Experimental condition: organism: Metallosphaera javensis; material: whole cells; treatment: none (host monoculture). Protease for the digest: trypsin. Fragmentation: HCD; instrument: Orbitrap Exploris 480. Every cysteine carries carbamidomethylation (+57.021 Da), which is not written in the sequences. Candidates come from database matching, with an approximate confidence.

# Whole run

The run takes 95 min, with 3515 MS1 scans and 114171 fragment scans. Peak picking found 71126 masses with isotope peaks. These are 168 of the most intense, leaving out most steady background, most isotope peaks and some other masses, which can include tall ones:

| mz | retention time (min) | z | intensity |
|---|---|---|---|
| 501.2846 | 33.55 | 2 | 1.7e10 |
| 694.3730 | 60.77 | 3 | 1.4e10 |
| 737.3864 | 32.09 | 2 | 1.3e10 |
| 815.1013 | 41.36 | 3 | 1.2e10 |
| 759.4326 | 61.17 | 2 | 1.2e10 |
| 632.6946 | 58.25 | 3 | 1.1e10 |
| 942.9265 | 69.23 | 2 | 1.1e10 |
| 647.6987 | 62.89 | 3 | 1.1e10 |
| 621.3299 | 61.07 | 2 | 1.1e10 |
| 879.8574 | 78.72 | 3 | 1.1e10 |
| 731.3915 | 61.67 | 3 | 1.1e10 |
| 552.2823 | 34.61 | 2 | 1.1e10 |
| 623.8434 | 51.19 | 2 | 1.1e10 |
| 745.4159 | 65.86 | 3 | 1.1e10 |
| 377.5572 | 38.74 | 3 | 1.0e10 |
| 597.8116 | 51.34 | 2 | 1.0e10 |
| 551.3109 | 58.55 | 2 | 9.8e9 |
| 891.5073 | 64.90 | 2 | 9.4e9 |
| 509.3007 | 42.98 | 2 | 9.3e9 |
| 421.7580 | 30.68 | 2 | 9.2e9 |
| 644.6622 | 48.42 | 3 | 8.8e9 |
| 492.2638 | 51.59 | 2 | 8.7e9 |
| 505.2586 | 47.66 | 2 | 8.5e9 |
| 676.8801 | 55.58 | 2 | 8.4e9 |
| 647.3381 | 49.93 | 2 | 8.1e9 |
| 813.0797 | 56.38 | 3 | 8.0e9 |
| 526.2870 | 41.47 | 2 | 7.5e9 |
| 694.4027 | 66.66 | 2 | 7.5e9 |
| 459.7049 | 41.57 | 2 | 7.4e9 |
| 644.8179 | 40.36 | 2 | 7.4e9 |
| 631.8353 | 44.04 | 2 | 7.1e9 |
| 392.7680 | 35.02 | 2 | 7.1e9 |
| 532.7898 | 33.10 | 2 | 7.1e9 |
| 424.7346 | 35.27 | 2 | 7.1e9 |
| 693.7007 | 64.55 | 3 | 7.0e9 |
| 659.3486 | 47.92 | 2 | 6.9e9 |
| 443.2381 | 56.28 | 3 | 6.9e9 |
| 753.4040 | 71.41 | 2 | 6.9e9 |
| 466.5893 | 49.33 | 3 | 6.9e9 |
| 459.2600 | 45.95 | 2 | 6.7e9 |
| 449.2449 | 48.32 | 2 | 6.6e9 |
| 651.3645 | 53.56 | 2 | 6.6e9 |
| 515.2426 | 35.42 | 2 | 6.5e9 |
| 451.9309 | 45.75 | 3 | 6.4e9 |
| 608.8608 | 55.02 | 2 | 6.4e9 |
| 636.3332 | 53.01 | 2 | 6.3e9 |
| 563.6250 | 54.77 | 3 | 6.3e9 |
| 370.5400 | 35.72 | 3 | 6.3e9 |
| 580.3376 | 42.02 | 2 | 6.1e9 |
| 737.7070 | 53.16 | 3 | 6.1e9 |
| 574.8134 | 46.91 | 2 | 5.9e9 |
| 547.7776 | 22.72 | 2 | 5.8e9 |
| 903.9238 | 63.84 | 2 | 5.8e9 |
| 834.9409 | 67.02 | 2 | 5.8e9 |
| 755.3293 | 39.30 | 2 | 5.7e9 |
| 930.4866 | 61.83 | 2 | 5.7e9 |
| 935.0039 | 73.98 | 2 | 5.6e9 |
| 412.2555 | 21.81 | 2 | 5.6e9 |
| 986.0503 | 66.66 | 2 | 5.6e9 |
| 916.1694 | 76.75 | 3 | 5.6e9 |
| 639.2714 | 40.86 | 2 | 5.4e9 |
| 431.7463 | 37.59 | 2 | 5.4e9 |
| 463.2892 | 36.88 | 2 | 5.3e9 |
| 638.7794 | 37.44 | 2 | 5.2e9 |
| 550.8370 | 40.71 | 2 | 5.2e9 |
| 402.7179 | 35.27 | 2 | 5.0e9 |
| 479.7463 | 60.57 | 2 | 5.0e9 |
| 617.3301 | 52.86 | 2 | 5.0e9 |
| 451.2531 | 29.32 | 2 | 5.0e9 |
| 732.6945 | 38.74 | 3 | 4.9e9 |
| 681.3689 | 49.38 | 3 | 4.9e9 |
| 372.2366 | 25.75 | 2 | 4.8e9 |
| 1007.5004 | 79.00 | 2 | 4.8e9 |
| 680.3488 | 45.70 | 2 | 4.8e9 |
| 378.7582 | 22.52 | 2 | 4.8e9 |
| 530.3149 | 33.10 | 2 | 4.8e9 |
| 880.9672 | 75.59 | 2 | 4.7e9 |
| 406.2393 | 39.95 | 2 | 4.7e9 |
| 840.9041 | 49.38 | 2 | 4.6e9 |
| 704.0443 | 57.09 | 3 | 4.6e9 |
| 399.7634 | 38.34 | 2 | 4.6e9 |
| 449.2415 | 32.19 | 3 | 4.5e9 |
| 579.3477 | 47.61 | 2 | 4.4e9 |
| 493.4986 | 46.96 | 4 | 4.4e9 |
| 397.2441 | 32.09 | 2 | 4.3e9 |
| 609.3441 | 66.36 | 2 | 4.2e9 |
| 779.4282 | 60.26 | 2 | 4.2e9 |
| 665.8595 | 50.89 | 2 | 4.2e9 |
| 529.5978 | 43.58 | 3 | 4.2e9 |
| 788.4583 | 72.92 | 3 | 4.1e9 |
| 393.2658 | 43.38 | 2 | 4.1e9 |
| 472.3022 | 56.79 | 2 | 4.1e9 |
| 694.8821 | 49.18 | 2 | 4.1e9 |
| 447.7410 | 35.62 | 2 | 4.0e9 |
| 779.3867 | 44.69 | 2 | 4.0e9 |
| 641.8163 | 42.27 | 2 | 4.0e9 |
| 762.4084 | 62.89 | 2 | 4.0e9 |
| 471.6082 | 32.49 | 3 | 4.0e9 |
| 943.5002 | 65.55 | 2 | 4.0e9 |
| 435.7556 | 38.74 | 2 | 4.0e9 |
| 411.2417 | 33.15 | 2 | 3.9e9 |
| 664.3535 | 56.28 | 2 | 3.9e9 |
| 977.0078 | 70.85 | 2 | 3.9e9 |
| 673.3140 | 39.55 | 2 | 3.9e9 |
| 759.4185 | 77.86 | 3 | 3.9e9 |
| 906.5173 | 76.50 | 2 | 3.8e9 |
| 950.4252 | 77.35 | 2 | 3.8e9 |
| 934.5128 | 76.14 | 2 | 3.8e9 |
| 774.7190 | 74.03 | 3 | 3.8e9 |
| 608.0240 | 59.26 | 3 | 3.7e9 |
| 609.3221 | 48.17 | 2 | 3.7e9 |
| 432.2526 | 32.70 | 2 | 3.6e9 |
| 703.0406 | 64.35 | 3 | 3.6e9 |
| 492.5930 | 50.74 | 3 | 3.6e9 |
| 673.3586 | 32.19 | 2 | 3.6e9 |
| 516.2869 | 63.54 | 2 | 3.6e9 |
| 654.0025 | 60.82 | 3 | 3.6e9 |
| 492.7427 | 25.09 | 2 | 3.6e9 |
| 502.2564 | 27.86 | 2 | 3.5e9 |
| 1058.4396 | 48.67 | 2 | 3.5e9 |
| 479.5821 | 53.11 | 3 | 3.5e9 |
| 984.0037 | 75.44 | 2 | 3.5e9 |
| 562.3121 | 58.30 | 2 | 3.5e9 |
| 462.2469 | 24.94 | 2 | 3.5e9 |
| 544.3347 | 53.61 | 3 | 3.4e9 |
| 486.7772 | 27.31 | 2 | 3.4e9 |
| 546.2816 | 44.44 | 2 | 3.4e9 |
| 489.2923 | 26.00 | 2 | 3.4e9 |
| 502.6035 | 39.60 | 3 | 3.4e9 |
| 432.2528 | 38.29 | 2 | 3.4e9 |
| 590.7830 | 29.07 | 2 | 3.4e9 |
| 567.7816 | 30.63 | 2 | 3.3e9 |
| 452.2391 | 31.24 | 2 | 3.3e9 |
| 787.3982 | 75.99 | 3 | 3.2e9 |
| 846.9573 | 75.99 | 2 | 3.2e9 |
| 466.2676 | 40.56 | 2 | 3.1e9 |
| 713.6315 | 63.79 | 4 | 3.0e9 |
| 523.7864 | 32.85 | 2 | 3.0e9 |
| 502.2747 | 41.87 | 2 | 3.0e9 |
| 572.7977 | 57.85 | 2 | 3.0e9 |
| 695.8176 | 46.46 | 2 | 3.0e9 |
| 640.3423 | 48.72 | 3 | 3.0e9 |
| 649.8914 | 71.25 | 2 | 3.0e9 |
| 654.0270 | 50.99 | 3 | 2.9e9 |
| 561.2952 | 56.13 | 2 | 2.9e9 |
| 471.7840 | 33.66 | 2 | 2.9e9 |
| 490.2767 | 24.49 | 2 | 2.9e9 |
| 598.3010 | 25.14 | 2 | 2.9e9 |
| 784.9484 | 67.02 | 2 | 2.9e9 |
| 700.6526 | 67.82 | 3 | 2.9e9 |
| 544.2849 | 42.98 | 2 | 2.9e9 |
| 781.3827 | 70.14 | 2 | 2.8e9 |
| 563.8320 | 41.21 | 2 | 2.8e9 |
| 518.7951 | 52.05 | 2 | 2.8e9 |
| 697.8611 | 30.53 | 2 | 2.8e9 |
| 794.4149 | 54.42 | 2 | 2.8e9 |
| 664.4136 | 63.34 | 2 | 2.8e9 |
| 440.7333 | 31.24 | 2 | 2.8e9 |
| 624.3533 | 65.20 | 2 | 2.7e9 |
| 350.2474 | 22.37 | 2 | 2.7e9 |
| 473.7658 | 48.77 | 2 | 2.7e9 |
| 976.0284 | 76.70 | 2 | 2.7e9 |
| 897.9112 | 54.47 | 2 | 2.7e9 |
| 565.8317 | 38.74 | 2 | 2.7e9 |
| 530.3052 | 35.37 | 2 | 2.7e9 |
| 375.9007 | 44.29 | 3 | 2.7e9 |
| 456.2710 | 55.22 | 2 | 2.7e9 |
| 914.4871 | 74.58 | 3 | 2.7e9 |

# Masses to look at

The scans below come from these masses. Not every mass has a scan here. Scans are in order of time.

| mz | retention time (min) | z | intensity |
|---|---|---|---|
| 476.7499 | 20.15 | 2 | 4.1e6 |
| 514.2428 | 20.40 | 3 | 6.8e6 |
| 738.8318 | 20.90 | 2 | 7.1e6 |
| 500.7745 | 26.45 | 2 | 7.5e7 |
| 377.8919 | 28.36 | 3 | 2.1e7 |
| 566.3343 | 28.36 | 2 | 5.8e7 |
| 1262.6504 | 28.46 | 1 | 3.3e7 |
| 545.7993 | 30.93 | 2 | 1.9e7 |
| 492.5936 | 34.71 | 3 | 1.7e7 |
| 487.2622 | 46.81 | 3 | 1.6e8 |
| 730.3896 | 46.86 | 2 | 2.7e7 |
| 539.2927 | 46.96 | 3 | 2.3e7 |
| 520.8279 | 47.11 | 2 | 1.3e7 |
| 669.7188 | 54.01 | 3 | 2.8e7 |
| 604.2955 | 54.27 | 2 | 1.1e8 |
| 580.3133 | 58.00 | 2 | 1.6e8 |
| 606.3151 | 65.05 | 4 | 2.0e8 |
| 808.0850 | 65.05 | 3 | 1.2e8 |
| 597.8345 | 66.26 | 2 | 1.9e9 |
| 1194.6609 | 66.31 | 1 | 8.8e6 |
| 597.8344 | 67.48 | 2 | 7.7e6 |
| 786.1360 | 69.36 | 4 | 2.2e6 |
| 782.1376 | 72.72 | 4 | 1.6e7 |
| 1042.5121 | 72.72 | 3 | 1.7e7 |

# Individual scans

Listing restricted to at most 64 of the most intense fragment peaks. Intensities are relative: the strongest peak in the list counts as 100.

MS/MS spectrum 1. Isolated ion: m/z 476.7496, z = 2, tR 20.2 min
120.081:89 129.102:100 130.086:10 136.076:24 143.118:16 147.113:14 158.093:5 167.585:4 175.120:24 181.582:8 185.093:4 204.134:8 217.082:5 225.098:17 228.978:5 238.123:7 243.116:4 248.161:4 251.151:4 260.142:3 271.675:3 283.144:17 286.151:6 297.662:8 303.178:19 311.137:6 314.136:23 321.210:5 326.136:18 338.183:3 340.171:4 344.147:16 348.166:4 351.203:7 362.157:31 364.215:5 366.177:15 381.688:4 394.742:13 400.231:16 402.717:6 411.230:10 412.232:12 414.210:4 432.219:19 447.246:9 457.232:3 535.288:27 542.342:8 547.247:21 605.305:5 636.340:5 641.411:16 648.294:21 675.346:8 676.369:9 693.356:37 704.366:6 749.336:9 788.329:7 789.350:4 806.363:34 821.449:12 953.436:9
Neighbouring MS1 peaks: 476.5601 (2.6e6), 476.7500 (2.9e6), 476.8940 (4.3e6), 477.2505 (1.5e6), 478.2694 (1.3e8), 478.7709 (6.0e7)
Matches:
1. MKGTPSFGK (almost certain)
Annotated peaks: 120.081 -> imm. F, 129.102 -> y1-H2O, 130.086 -> y1-NH3, 147.113 -> y1, 204.134 -> y2, 243.116 -> b2-NH3, 260.142 -> b2, 351.203 -> y3, 366.177 -> b7-H2O(2+), 402.717 -> y8-NH3(2+), 411.230 -> y8(2+), 535.288 -> y5, 636.340 -> y6, 675.346 -> y7-H2O, 693.356 -> y7, 821.449 -> y8
Likely interfering peptide: HSHLFGTTDEQR/3 at m/z 476.56, with 175.120 -> y1, 225.098 -> b2, 303.178 -> y2, 362.157 -> b3, 432.219 -> y3, 547.247 -> y4, 648.294 -> y5, 806.363 -> y7, 953.436 -> y8

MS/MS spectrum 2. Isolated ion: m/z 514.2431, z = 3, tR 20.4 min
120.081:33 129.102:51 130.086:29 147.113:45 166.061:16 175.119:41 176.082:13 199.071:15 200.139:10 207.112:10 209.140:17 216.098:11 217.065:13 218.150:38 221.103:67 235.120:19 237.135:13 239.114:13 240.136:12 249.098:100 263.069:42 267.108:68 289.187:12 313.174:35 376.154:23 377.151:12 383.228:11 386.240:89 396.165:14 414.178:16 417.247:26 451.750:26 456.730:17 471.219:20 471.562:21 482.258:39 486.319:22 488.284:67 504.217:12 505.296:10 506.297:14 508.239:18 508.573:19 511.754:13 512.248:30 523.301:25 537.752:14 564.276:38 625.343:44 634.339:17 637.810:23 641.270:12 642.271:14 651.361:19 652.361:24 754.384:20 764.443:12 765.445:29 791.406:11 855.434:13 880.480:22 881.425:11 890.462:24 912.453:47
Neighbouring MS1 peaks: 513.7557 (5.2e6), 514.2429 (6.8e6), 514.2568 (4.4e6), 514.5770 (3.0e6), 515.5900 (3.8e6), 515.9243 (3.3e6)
Matches: unidentified

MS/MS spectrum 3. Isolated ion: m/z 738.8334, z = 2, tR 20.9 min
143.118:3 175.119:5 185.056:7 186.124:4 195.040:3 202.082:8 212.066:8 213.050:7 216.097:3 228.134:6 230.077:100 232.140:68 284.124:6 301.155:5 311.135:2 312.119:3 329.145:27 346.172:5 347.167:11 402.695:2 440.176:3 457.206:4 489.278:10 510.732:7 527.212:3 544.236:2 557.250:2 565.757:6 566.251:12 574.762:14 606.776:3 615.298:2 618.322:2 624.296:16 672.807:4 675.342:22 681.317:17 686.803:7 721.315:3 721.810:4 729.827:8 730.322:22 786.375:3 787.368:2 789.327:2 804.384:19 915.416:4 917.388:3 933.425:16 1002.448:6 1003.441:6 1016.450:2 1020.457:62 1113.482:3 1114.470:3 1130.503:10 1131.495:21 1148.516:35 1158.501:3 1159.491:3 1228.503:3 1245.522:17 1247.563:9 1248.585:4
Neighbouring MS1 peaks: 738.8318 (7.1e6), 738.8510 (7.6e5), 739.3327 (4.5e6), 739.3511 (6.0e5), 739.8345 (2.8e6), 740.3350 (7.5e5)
Matches:
1. DNVQSEEGEKEGR (almost certain)
Annotated peaks: 175.119 -> y1, 202.082 -> a2, 212.066 -> b2-H2O, 213.050 -> b2-NH3, 216.097 -> internal QS, 228.134 -> internal VQ, 230.077 -> b2, 232.140 -> y2, 311.135 -> b3-H2O, 312.119 -> b3-NH3, 329.145 -> b3, 402.695 -> y7(2+), 440.176 -> b4-NH3, 457.206 -> b4, 489.278 -> y4, 510.732 -> y9(2+), 527.212 -> b5-NH3, 544.236 -> b5, 565.757 -> y10-H2O(2+), 566.251 -> y10-NH3(2+), 574.762 -> y10(2+), 618.322 -> y5, 624.296 -> y11(2+), 672.807 -> y12-NH3(2+), 675.342 -> y6, 681.317 -> y12(2+), 729.827 -> precursor-H2O(2+), 730.322 -> precursor-NH3(2+), 786.375 -> y7-H2O, 804.384 -> y7, 915.416 -> y8-H2O, 933.425 -> y8, 1002.448 -> y9-H2O, 1003.441 -> y9-NH3, 1020.457 -> y9, 1130.503 -> y10-H2O, 1131.495 -> y10-NH3, 1148.516 -> y10, 1228.503 -> b11-NH3, 1245.522 -> b11

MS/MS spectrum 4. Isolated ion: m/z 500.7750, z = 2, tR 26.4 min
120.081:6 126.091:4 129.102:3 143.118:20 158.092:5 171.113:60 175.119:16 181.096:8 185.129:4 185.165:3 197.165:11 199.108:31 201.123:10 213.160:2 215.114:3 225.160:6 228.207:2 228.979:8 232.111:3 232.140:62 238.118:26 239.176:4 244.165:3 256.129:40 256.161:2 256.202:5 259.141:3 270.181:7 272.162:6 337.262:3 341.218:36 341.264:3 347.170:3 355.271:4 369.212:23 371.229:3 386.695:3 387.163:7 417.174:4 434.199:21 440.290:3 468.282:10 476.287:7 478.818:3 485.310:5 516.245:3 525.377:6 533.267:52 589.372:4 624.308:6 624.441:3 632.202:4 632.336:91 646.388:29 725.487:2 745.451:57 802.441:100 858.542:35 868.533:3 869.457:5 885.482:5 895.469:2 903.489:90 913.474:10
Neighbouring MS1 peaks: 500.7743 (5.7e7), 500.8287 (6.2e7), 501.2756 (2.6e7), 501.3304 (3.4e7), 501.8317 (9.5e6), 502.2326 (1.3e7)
Matches:
1. PTGIVVSDGR (almost certain)
Annotated peaks: 158.092 -> y1-NH3, 171.113 -> a2, 175.119 -> y1, 181.096 -> b2-H2O, 185.165 -> internal IV-CO, 199.108 -> b2, 213.160 -> internal IV, 215.114 -> y2-NH3, 232.140 -> y2, 238.118 -> b3-H2O, 256.129 -> b3, 270.181 -> internal GIV, 272.162 -> internal TGI, 341.218 -> a4, 347.170 -> y3, 369.212 -> b4, 371.229 -> internal TGIV, 417.174 -> y4-NH3, 434.199 -> y4, 440.290 -> a5, 468.282 -> b5, 516.245 -> y5-NH3, 533.267 -> y5, 632.336 -> y6, 802.441 -> y8, 885.482 -> y9-H2O, 903.489 -> y9

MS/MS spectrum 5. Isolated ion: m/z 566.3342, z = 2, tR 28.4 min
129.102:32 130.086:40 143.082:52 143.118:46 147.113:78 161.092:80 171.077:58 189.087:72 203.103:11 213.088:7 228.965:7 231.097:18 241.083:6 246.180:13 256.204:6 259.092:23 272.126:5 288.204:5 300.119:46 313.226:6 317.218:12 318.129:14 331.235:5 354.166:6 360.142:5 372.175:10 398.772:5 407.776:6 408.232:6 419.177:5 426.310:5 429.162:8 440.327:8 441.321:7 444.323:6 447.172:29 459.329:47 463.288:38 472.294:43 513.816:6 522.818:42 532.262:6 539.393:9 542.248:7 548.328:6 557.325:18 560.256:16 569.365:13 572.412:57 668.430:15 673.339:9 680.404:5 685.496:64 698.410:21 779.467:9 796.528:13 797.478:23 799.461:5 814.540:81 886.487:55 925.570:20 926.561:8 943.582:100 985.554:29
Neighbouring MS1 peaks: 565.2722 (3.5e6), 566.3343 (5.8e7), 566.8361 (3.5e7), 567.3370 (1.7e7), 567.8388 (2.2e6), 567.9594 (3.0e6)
Matches:
1. STEELIK(+14.02)AVK (highly likely)
Annotated peaks: 129.102 -> y1-H2O, 130.086 -> y1-NH3, 147.113 -> y1, 161.092 -> a2, 171.077 -> b2-H2O, 189.087 -> b2, 203.103 -> internal TE-CO, 213.088 -> internal TE-H2O, 231.097 -> internal TE, 241.083 -> internal EE-H2O, 246.180 -> y2, 259.092 -> internal EE, 300.119 -> b3-H2O, 313.226 -> internal K(+14.02)AV, 317.218 -> y3, 318.129 -> b3, 354.166 -> internal EEL-H2O, 360.142 -> internal TEE, 372.175 -> internal EEL, 398.772 -> y7-H2O(2+), 407.776 -> y7(2+), 408.232 -> b7(2+), 419.177 -> a4, 426.310 -> internal IK(+14.02)AV, 429.162 -> b4-H2O, 441.321 -> y4-H2O, 447.172 -> b4, 459.329 -> y4, 463.288 -> y8-H2O(2+), 472.294 -> y8(2+), 513.816 -> y9-H2O(2+), 522.818 -> y9(2+), 532.262 -> a5, 542.248 -> b5-H2O, 557.325 -> precursor-H2O(2+), 560.256 -> b5, 572.412 -> y5, 673.339 -> b6, 685.496 -> y6, 796.528 -> y7-H2O, 814.540 -> y7, 886.487 -> b8, 925.570 -> y8-H2O, 926.561 -> y8-NH3, 943.582 -> y8, 985.554 -> b9

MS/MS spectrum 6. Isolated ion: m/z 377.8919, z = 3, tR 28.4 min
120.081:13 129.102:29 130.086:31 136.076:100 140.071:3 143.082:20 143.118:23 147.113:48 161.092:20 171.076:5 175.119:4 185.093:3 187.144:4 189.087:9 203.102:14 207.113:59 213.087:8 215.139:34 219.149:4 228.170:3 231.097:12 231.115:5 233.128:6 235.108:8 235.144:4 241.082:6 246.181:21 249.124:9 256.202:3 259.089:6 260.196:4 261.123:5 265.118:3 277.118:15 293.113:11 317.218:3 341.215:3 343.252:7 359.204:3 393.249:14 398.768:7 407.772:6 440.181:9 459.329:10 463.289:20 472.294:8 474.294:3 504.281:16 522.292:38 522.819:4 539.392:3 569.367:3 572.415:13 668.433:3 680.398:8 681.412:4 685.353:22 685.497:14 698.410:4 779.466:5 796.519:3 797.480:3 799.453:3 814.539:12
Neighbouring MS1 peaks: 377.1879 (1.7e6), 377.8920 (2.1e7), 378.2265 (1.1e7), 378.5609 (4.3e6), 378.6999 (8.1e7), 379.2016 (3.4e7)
The same neutral mass as scan 5, in a different charge state and at about the same time. Shared peaks include scan 5's y3, y4, y5, y6, y7, y7(2+), y8(2+) and y9(2+).
Matches:
1. STEELIK(+14.02)AVK (highly likely)
Annotated peaks: 129.102 -> y1-H2O, 130.086 -> y1-NH3, 147.113 -> y1, 161.092 -> a2, 171.076 -> b2-H2O, 189.087 -> b2, 228.170 -> y2-H2O, 246.181 -> y2, 317.218 -> y3, 343.252 -> y6(2+), 398.768 -> y7-H2O(2+), 407.772 -> y7(2+), 459.329 -> y4, 463.289 -> y8-H2O(2+), 472.294 -> y8(2+), 522.819 -> y9(2+), 572.415 -> y5, 685.497 -> y6, 814.539 -> y7

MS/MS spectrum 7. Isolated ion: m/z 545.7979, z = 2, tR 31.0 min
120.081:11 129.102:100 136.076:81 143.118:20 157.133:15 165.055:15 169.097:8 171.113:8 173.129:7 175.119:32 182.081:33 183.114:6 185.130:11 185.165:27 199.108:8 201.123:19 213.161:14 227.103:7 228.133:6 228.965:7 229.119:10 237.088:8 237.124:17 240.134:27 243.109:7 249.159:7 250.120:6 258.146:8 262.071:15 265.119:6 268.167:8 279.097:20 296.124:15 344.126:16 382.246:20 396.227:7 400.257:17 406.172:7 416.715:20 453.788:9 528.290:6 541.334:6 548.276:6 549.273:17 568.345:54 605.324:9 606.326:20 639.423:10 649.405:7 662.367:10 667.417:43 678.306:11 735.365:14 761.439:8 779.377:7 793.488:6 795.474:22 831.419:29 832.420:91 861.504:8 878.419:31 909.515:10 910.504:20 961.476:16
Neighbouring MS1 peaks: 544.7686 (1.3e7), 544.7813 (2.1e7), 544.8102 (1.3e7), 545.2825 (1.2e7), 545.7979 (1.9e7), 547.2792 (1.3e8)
Matches:
1. KGLTPAVQNY (almost certain)
Annotated peaks: 136.076 -> imm. Y, 169.097 -> b2-NH3, 182.081 -> y1, 249.159 -> b5(2+), 268.167 -> internal PAV, 279.097 -> y2-NH3, 296.124 -> y2, 382.246 -> b4-H2O, 396.227 -> internal PAVQ, 400.257 -> b4, 406.172 -> y3-H2O, 568.345 -> b6, 639.423 -> a7, 649.405 -> b7-H2O, 667.417 -> b7, 795.474 -> b8, 909.515 -> b9

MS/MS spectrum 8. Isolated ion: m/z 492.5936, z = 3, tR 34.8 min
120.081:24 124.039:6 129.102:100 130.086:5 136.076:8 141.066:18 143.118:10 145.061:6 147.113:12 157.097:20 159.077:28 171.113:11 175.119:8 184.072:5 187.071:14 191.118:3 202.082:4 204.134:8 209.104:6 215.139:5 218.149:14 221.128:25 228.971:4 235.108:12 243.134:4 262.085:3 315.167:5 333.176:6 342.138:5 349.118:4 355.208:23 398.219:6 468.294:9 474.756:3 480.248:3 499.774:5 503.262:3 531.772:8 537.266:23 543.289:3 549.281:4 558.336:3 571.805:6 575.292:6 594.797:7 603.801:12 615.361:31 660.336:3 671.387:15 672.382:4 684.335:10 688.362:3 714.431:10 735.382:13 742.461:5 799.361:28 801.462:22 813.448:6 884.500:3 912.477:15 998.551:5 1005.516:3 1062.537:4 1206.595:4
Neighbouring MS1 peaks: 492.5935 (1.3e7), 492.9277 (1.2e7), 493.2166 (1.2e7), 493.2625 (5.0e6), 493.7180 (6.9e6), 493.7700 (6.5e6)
Matches:
1. GVIGSGGM(+15.99)SVFLHAK (almost certain)
Annotated peaks: 120.081 -> imm. F, 129.102 -> a2, 130.086 -> y1-NH3, 143.118 -> internal IG-CO, 145.061 -> internal GS, 147.113 -> y1, 157.097 -> b2, 171.113 -> internal IG, 184.072 -> internal GSG-H2O, 202.082 -> internal GSG, 209.104 -> internal HA, 218.149 -> y2, 262.085 -> internal GGM(+15.99), 315.167 -> internal IGSG, 349.118 -> internal SGGM(+15.99), 355.208 -> y3, 398.219 -> internal FLH, 468.294 -> y4, 474.756 -> y8(2+), 499.774 -> y10-CH4SO(2+), 503.262 -> y9(2+), 531.772 -> y10(2+), 543.289 -> y11-CH4SO(2+), 571.805 -> y12-CH4SO(2+), 575.292 -> y11(2+), 594.797 -> y12-H2O(2+), 603.801 -> y12(2+), 615.361 -> y5, 660.336 -> y13(2+), 714.431 -> y6, 801.462 -> y7, 884.500 -> y8-CH4SO, 1005.516 -> y9, 1062.537 -> y10, 1206.595 -> y12

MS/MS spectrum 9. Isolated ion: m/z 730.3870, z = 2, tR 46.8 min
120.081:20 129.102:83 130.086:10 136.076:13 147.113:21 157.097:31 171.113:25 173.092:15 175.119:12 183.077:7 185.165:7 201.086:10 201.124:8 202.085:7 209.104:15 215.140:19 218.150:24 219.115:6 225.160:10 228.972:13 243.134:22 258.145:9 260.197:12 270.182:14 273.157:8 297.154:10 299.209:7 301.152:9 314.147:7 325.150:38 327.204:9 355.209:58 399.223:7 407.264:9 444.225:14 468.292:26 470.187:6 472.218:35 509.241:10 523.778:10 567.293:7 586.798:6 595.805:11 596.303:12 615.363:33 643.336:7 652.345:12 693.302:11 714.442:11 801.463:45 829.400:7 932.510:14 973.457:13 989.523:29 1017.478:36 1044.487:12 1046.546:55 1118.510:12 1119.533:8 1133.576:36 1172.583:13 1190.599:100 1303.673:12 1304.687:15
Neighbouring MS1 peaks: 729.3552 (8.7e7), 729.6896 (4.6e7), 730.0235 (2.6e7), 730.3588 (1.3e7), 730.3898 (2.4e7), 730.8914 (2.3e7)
Compared with scan 8, the neutral mass is about 16.00 Da lighter. Shared peaks include scan 8's b2, y1, y2, y3, y4, y5 and y7. Shifted by that mass, divided by the ion's charge: that scan's y9 to 989.523, y10 to 1046.546, y10(2+) to 523.778, y11(2+) to 567.293, y12 to 1190.599.
Matches:
1. GVIGSGGMSVFLHAK (almost certain)
Annotated peaks: 120.081 -> imm. F, 129.102 -> a2, 130.086 -> y1-NH3, 147.113 -> y1, 157.097 -> b2, 171.113 -> internal IG, 201.124 -> y2-NH3, 209.104 -> internal HA, 218.150 -> y2, 258.145 -> internal IGS, 270.182 -> b3, 299.209 -> a4, 327.204 -> b4, 355.209 -> y3, 468.292 -> y4, 523.778 -> y10(2+), 567.293 -> y11(2+), 586.798 -> y12-H2O(2+), 595.805 -> y12(2+), 596.303 -> y12(2+) M+1, 615.363 -> y5, 643.336 -> y13-H2O(2+), 652.345 -> y13(2+), 801.463 -> y7, 932.510 -> y8, 989.523 -> y9, 1046.546 -> y10, 1133.576 -> y11, 1172.583 -> y12-H2O, 1190.599 -> y12, 1303.673 -> y13, 1304.687 -> y13 M+1

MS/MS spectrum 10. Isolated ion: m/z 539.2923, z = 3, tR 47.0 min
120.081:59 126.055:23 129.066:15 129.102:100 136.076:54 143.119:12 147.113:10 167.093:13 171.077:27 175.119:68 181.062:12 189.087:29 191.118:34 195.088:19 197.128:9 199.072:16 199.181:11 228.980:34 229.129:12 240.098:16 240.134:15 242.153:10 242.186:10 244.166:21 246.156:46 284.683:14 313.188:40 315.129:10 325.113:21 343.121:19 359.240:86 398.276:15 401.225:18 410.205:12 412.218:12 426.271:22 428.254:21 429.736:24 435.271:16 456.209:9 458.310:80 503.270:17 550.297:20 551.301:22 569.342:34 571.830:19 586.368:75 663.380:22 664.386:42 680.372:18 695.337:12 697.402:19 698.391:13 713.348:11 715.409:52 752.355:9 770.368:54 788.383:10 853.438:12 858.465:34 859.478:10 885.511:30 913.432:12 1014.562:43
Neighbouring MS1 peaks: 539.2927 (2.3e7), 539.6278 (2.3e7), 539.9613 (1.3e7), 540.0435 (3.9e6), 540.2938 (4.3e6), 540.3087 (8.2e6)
Matches: no confident match

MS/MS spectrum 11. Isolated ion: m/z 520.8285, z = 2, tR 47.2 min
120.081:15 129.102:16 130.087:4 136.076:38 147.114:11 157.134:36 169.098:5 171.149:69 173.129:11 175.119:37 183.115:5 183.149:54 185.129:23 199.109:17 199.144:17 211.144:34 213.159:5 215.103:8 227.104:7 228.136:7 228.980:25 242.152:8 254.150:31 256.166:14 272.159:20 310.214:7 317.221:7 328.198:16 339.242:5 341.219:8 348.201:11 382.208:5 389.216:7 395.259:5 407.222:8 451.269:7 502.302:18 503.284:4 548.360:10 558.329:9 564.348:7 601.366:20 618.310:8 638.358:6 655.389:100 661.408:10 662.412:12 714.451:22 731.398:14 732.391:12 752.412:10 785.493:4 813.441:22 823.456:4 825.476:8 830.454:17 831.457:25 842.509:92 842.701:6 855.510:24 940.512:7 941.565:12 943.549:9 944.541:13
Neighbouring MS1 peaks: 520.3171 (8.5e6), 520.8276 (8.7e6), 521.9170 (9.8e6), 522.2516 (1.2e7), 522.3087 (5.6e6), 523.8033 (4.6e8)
Matches:
1. VVGALVIVDR (almost certain)
Annotated peaks: 171.149 -> a2, 175.119 -> y1, 199.144 -> b2, 228.136 -> internal VGA, 242.152 -> internal GAL, 256.166 -> b3, 341.219 -> internal VGAL, 389.216 -> y3, 502.302 -> y4, 601.366 -> y5, 714.451 -> y6, 785.493 -> y7, 825.476 -> y8-NH3, 842.509 -> y8

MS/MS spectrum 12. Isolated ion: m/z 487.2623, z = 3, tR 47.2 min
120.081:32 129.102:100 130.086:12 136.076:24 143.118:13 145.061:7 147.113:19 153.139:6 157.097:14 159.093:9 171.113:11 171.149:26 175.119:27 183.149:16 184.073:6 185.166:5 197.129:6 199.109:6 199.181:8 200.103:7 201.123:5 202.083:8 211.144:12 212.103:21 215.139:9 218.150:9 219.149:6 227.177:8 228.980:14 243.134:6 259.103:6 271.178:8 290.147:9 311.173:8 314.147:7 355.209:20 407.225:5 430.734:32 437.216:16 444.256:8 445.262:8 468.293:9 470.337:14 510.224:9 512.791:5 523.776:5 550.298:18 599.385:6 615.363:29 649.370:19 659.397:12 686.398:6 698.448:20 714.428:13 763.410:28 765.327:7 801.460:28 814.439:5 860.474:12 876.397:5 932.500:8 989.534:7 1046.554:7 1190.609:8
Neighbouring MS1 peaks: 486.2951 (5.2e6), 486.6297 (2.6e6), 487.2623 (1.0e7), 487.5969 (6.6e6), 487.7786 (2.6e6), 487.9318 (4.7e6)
Same neutral mass as scan 9, at another charge and at about the same time. Shared peaks include that scan's y4, y5, y7, y8, y9, y10, y10(2+) and y12.
Matches:
1. GVIGSGGMSVFLHAK (almost certain)
Annotated peaks: 120.081 -> imm. F, 129.102 -> a2, 130.086 -> y1-NH3, 147.113 -> y1, 157.097 -> b2, 184.073 -> internal GSG-H2O, 201.123 -> y2-NH3, 202.083 -> internal GSG, 218.150 -> y2, 259.103 -> internal GSGG, 355.209 -> y3, 468.293 -> y4, 523.776 -> y10(2+), 615.363 -> y5, 714.428 -> y6, 801.460 -> y7, 932.500 -> y8, 989.534 -> y9, 1046.554 -> y10, 1190.609 -> y12

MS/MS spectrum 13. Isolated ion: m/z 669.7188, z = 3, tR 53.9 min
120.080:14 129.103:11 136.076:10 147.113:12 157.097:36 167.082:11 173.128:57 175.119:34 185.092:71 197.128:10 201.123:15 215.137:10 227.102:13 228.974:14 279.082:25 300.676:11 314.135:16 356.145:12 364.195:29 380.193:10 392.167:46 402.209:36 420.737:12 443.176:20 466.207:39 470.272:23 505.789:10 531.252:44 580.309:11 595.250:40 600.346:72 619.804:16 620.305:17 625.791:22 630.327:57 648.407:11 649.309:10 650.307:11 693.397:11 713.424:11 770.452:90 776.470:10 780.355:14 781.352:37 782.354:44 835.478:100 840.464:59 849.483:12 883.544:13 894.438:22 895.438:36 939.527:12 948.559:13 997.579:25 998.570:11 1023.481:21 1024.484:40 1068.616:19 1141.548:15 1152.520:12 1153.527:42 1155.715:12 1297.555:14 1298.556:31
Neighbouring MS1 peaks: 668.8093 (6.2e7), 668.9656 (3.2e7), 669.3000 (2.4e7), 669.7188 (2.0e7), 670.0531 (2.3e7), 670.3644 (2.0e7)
Matches:
1. RMAPTAPLVANLGLPQVTR at M+2 (highly likely)
Annotated peaks: 175.119 -> y1, 300.676 -> y5(2+), 600.346 -> y5, 713.424 -> y6, 770.452 -> y7, 883.544 -> y8, 997.579 -> y9, 1068.616 -> y10

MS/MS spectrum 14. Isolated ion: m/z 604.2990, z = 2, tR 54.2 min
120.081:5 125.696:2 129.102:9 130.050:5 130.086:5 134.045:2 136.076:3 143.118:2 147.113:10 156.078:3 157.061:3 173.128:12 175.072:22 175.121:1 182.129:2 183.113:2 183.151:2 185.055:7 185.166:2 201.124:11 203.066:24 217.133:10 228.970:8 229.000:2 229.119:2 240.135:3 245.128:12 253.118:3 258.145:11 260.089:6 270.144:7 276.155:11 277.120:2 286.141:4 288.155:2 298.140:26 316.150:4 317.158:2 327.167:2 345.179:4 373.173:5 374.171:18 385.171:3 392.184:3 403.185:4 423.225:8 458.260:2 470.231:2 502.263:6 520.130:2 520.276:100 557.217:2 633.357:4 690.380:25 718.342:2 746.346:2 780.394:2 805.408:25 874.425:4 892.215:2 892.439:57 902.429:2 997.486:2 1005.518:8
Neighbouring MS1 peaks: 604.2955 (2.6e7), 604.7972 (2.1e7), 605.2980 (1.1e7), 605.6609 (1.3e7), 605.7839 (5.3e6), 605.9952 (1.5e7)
Matches:
1. DSLSDGLPFEK (highly likely)
Annotated peaks: 120.081 -> imm. F, 129.102 -> y1-H2O, 130.086 -> y1-NH3, 147.113 -> y1, 173.128 -> internal SL-CO, 175.072 -> a2, 183.113 -> internal SL-H2O, 185.055 -> b2-H2O, 201.124 -> internal SL, 203.066 -> b2, 217.133 -> internal PF-CO, 245.128 -> internal PF, 258.145 -> y2-H2O, 260.089 -> internal SDG, 276.155 -> y2, 277.120 -> internal FE, 286.141 -> internal DGL, 288.155 -> a3, 298.140 -> b3-H2O, 316.150 -> b3, 373.173 -> internal LSDG, 374.171 -> internal PFE, 385.171 -> b4-H2O, 403.185 -> b4, 423.225 -> y3, 502.263 -> y4-H2O, 520.276 -> y4, 557.217 -> b6-H2O, 633.357 -> y5, 690.380 -> y6, 805.408 -> y7, 874.425 -> y8-H2O, 892.439 -> y8, 1005.518 -> y9

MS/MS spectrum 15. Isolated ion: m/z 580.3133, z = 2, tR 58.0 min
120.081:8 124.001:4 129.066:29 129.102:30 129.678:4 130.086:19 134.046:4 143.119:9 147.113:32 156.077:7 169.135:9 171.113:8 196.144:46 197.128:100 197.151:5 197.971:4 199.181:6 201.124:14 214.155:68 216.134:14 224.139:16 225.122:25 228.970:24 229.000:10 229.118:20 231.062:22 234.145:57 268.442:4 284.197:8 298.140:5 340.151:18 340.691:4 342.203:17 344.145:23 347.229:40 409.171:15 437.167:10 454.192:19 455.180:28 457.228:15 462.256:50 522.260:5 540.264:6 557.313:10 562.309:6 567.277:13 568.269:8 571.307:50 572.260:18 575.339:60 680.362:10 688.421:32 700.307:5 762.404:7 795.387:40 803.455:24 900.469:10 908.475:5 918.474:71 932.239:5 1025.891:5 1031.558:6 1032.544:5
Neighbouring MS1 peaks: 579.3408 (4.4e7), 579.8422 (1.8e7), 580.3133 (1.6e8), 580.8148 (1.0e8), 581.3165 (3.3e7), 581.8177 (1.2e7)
Matches:
1. QIDDILDLSK (almost certain)
Annotated peaks: 129.102 -> y1-H2O, 130.086 -> y1-NH3, 147.113 -> y1, 201.124 -> internal LS, 214.155 -> a2, 216.134 -> y2-H2O, 224.139 -> b2-H2O, 225.122 -> b2-NH3, 229.118 -> internal ID, 231.062 -> internal DD, 234.145 -> y2, 340.151 -> b3-NH3, 342.203 -> internal DIL, 344.145 -> internal IDD, 347.229 -> y3, 454.192 -> b4-H2O, 455.180 -> b4-NH3, 457.228 -> internal IDDI, 462.256 -> y4, 567.277 -> b5-H2O, 568.269 -> b5-NH3, 571.307 -> precursor-H2O(2+), 575.339 -> y5, 680.362 -> b6-H2O, 688.421 -> y6, 795.387 -> b7-H2O, 803.455 -> y7, 900.469 -> y8-H2O, 908.475 -> b8-H2O, 918.474 -> y8, 1031.558 -> y9

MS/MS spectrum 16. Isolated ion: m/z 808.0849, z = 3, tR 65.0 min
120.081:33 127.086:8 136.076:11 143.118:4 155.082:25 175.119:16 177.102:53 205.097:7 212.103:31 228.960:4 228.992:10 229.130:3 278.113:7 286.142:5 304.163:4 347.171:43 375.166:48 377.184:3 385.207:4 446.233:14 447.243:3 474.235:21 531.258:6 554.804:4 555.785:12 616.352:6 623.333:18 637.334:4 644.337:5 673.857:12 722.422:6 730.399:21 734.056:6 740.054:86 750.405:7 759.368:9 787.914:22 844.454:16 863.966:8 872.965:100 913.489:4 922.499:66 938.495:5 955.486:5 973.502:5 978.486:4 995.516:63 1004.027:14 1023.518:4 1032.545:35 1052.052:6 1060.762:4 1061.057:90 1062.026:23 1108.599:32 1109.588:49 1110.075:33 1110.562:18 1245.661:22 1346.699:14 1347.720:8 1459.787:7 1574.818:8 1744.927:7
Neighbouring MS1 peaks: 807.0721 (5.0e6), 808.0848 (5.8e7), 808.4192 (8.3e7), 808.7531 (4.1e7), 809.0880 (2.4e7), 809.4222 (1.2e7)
Matches:
1. GFPGGYVGLDLTHLGESYIK(+14.02)ER (highly likely)
Annotated peaks: 120.081 -> imm. F, 127.086 -> internal PG-CO, 136.076 -> imm. Y, 155.082 -> internal PG, 175.119 -> y1, 177.102 -> a2, 205.097 -> b2, 212.103 -> internal PGG, 278.113 -> internal GGY, 286.142 -> internal GLD, 304.163 -> y2, 375.166 -> internal PGGY, 377.184 -> internal GGYV, 385.207 -> internal VGLD, 474.235 -> internal PGGYV, 531.258 -> internal PGGYVG, 554.804 -> y9(2+), 623.333 -> y10(2+), 673.857 -> y11(2+), 722.422 -> y5, 730.399 -> y12(2+), 740.054 -> y20(3+), 787.914 -> y13(2+), 844.454 -> y14(2+), 863.966 -> y15-H2O(2+), 872.965 -> y15(2+), 913.489 -> y16-H2O(2+), 922.499 -> y16(2+), 938.495 -> y7, 978.486 -> y8-NH3, 995.516 -> y8, 1004.027 -> y17(2+), 1032.545 -> y18(2+), 1052.052 -> y19-H2O(2+), 1061.057 -> y19(2+), 1108.599 -> y9, 1109.588 -> y20(2+), 1245.661 -> y10, 1346.699 -> y11, 1459.787 -> y12, 1574.818 -> y13, 1744.927 -> y15

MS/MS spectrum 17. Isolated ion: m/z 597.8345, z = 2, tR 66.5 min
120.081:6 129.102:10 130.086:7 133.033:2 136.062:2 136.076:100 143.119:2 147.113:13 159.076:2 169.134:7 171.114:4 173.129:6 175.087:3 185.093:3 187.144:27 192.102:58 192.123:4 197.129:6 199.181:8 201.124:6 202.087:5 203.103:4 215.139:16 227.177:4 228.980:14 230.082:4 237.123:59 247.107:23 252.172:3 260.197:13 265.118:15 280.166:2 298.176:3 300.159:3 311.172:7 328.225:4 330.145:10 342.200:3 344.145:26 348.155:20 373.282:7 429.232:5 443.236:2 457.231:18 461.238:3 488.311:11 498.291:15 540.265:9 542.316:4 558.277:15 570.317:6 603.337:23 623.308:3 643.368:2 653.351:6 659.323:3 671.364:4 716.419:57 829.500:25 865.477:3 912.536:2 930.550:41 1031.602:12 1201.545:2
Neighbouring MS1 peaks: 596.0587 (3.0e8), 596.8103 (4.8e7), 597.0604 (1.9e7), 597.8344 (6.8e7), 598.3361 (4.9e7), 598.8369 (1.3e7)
Matches:
1. YTTIIDDILK (almost certain)
Annotated peaks: 129.102 -> y1-H2O, 130.086 -> y1-NH3, 136.076 -> imm. Y, 147.113 -> y1, 185.093 -> internal TT-H2O, 187.144 -> internal TI-CO, 197.129 -> internal TI-H2O, 199.181 -> internal II-CO, 203.103 -> internal TT, 215.139 -> internal TI, 227.177 -> internal II, 237.123 -> a2, 247.107 -> b2-H2O, 260.197 -> y2, 265.118 -> b2, 328.225 -> internal TII, 342.200 -> internal IID, 344.145 -> internal IDD, 348.155 -> b3-H2O, 373.282 -> y3, 457.231 -> internal IIDD, 461.238 -> b4-H2O, 488.311 -> y4, 603.337 -> y5, 716.419 -> y6, 829.500 -> y7, 912.536 -> y8-H2O, 930.550 -> y8, 1031.602 -> y9

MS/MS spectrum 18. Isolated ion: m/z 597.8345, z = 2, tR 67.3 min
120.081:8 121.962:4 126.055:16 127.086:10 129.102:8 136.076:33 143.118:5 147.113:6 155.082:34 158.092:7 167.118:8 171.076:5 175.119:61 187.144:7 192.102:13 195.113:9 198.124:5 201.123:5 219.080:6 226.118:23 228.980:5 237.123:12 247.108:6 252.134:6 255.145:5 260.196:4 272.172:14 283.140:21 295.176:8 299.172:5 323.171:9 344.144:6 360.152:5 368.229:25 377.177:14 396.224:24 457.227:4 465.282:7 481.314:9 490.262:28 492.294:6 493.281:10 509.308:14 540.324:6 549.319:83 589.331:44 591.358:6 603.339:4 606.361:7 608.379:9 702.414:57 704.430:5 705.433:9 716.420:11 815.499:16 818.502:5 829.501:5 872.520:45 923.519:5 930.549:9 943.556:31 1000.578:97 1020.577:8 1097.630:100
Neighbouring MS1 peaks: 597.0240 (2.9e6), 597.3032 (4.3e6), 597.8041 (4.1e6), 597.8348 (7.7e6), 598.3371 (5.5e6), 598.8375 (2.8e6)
The same precursor as scan 17. Shared peaks include that scan's y1, y2, y5, y6, y7 and y8.
Matches:
1. YTTIIDDILK (highly likely)
Annotated peaks: 129.102 -> y1-H2O, 136.076 -> imm. Y, 147.113 -> y1, 237.123 -> a2, 247.108 -> b2-H2O, 260.196 -> y2, 603.339 -> y5, 716.420 -> y6, 829.501 -> y7, 930.549 -> y8

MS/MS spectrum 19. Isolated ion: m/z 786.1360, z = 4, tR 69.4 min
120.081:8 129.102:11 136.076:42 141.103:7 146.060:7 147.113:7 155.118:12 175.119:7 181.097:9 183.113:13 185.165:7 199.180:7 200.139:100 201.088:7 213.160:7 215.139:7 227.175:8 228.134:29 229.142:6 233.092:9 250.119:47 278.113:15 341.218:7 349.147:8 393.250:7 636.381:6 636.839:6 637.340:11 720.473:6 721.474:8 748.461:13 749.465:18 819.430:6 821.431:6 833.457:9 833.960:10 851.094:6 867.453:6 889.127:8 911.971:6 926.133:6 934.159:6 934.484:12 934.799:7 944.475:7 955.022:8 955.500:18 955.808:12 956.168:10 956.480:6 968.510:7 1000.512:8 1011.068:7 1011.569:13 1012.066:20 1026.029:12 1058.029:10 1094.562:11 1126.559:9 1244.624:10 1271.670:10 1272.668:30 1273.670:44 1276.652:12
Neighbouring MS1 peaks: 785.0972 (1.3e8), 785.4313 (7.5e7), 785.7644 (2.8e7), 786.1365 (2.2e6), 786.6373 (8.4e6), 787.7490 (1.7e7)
Matches:
1. NYAEIGELHDILLLSRPDYTVYDEM(+15.99)R (highly likely)
Annotated peaks: 136.076 -> imm. Y, 175.119 -> y1, 250.119 -> a2, 278.113 -> b2, 349.147 -> b3, 851.094 -> y21(3+), 968.510 -> y16-CH4SO(2+), 1000.512 -> y16(2+), 1026.029 -> y17-CH4SO(2+), 1058.029 -> y17(2+), 1094.562 -> y18-CH4SO(2+), 1126.559 -> y18(2+)

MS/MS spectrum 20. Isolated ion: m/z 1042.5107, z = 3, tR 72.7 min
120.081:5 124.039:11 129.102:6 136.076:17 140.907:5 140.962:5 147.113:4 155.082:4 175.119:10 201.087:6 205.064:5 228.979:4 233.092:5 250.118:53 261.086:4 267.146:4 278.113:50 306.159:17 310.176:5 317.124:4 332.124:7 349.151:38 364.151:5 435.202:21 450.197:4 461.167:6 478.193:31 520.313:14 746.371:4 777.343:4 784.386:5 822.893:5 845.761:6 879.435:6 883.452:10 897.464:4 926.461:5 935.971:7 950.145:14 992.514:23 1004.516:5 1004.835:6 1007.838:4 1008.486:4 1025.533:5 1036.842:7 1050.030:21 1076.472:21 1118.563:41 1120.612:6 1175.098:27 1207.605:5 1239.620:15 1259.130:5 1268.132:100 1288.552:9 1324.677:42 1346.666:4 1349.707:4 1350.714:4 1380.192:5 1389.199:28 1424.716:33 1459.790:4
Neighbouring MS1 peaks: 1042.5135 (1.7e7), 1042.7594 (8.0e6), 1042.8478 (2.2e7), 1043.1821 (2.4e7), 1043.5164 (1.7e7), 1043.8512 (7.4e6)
Against scan 19, this peptide measures about 16.00 Da lighter. Recurring here: that scan's b2, b3 and y1. Shifted by that mass, divided by the ion's charge: that scan's y16(2+) to 992.514, y17(2+) to 1050.030, y18(2+) to 1118.563.
Matches:
1. NYAEIGELHDILLLSRPDYTVYDEMR (almost certain)
Annotated peaks: 136.076 -> imm. Y, 175.119 -> y1, 201.087 -> internal AE, 250.118 -> a2, 261.086 -> b2-NH3, 278.113 -> b2, 306.159 -> y2, 332.124 -> b3-NH3, 349.151 -> b3, 364.151 -> internal YAE, 435.202 -> y3, 450.197 -> a4, 461.167 -> b4-NH3, 478.193 -> b4, 777.343 -> b7, 822.893 -> y13(2+), 879.435 -> y14(2+), 926.461 -> y23(3+), 935.971 -> y15(2+), 950.145 -> y24(3+), 992.514 -> y16(2+), 1025.533 -> b18(2+), 1036.842 -> precursor-NH3(3+), 1050.030 -> y17(2+), 1076.472 -> y8, 1118.563 -> y18(2+), 1175.098 -> y19(2+), 1239.620 -> y20(2+), 1259.130 -> y21-H2O(2+), 1268.132 -> y21(2+), 1288.552 -> y10, 1324.677 -> y22(2+), 1380.192 -> y23-H2O(2+), 1389.199 -> y23(2+), 1424.716 -> y24(2+)

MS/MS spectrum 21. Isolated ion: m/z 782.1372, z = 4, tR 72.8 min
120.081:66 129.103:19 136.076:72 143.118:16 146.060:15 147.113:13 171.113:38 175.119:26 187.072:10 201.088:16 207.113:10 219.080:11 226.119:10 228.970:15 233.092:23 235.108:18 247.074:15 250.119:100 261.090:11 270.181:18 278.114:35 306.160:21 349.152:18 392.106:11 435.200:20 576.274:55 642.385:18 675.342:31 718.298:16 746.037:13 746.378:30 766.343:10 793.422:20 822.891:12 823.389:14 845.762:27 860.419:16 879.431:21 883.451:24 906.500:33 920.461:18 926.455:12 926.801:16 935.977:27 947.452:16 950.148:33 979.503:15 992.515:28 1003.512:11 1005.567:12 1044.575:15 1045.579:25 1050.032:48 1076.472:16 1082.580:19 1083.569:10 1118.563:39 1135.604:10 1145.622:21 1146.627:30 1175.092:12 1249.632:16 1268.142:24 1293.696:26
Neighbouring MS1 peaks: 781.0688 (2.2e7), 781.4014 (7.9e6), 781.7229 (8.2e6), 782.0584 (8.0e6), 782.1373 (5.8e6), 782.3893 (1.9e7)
The same neutral mass as scan 20, at another charge and at about the same time. Shared peaks include that scan's y15(2+), y16(2+), y17(2+), y18(2+), y19(2+), y21(2+), y23(3+) and y24(3+).
Matches:
1. NYAEIGELHDILLLSRPDYTVYDEMR (almost certain)
Annotated peaks: 136.076 -> imm. Y, 143.118 -> internal IG-CO, 171.113 -> internal IG, 175.119 -> y1, 187.072 -> internal GE, 201.088 -> internal AE, 207.113 -> internal YA-CO, 235.108 -> internal YA, 250.119 -> a2, 261.090 -> b2-NH3, 278.114 -> b2, 306.160 -> y2, 349.152 -> b3, 435.200 -> y3, 746.037 -> y18(3+), 746.378 -> y18(3+) M+1, 766.343 -> y12(2+), 822.891 -> y13(2+), 823.389 -> y13(2+) M+1, 845.762 -> y21(3+), 879.431 -> y14(2+), 883.451 -> y22(3+), 926.455 -> y23(3+), 935.977 -> y15(2+), 950.148 -> y24(3+), 992.515 -> y16(2+), 1050.032 -> y17(2+), 1076.472 -> y8, 1118.563 -> y18(2+), 1175.092 -> y19(2+), 1268.142 -> y21(2+)

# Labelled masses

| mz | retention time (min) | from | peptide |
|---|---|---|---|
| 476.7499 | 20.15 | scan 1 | MKGTPSFGK |
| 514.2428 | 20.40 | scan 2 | not assigned |
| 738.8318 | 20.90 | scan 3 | DNVQSEEGEKEGR |
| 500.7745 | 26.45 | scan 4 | PTGIVVSDGR |
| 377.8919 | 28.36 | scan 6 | STEELIK(+14.02)AVK |
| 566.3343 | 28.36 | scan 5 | STEELIK(+14.02)AVK |
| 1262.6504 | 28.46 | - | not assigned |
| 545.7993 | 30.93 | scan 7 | KGLTPAVQNY |
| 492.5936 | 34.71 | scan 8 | GVIGSGGM(+15.99)SVFLHAK |
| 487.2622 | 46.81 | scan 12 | GVIGSGGMSVFLHAK |
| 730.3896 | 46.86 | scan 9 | GVIGSGGMSVFLHAK |
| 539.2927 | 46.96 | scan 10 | not assigned |
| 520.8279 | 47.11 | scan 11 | VVGALVIVDR |
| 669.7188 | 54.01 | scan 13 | RMAPTAPLVANLGLPQVTR at M+2 |
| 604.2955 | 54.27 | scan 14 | DSLSDGLPFEK |
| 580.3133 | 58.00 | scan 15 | QIDDILDLSK |
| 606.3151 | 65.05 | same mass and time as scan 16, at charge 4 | GFPGGYVGLDLTHLGESYIK(+14.02)ER |
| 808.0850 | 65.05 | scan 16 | GFPGGYVGLDLTHLGESYIK(+14.02)ER |
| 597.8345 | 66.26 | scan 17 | YTTIIDDILK |
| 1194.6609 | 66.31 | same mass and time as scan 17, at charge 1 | YTTIIDDILK |
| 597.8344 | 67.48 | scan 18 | YTTIIDDILK |
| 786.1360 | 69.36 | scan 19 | NYAEIGELHDILLLSRPDYTVYDEM(+15.99)R |
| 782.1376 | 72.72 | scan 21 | NYAEIGELHDILLLSRPDYTVYDEMR |
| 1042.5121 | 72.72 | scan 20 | NYAEIGELHDILLLSRPDYTVYDEMR |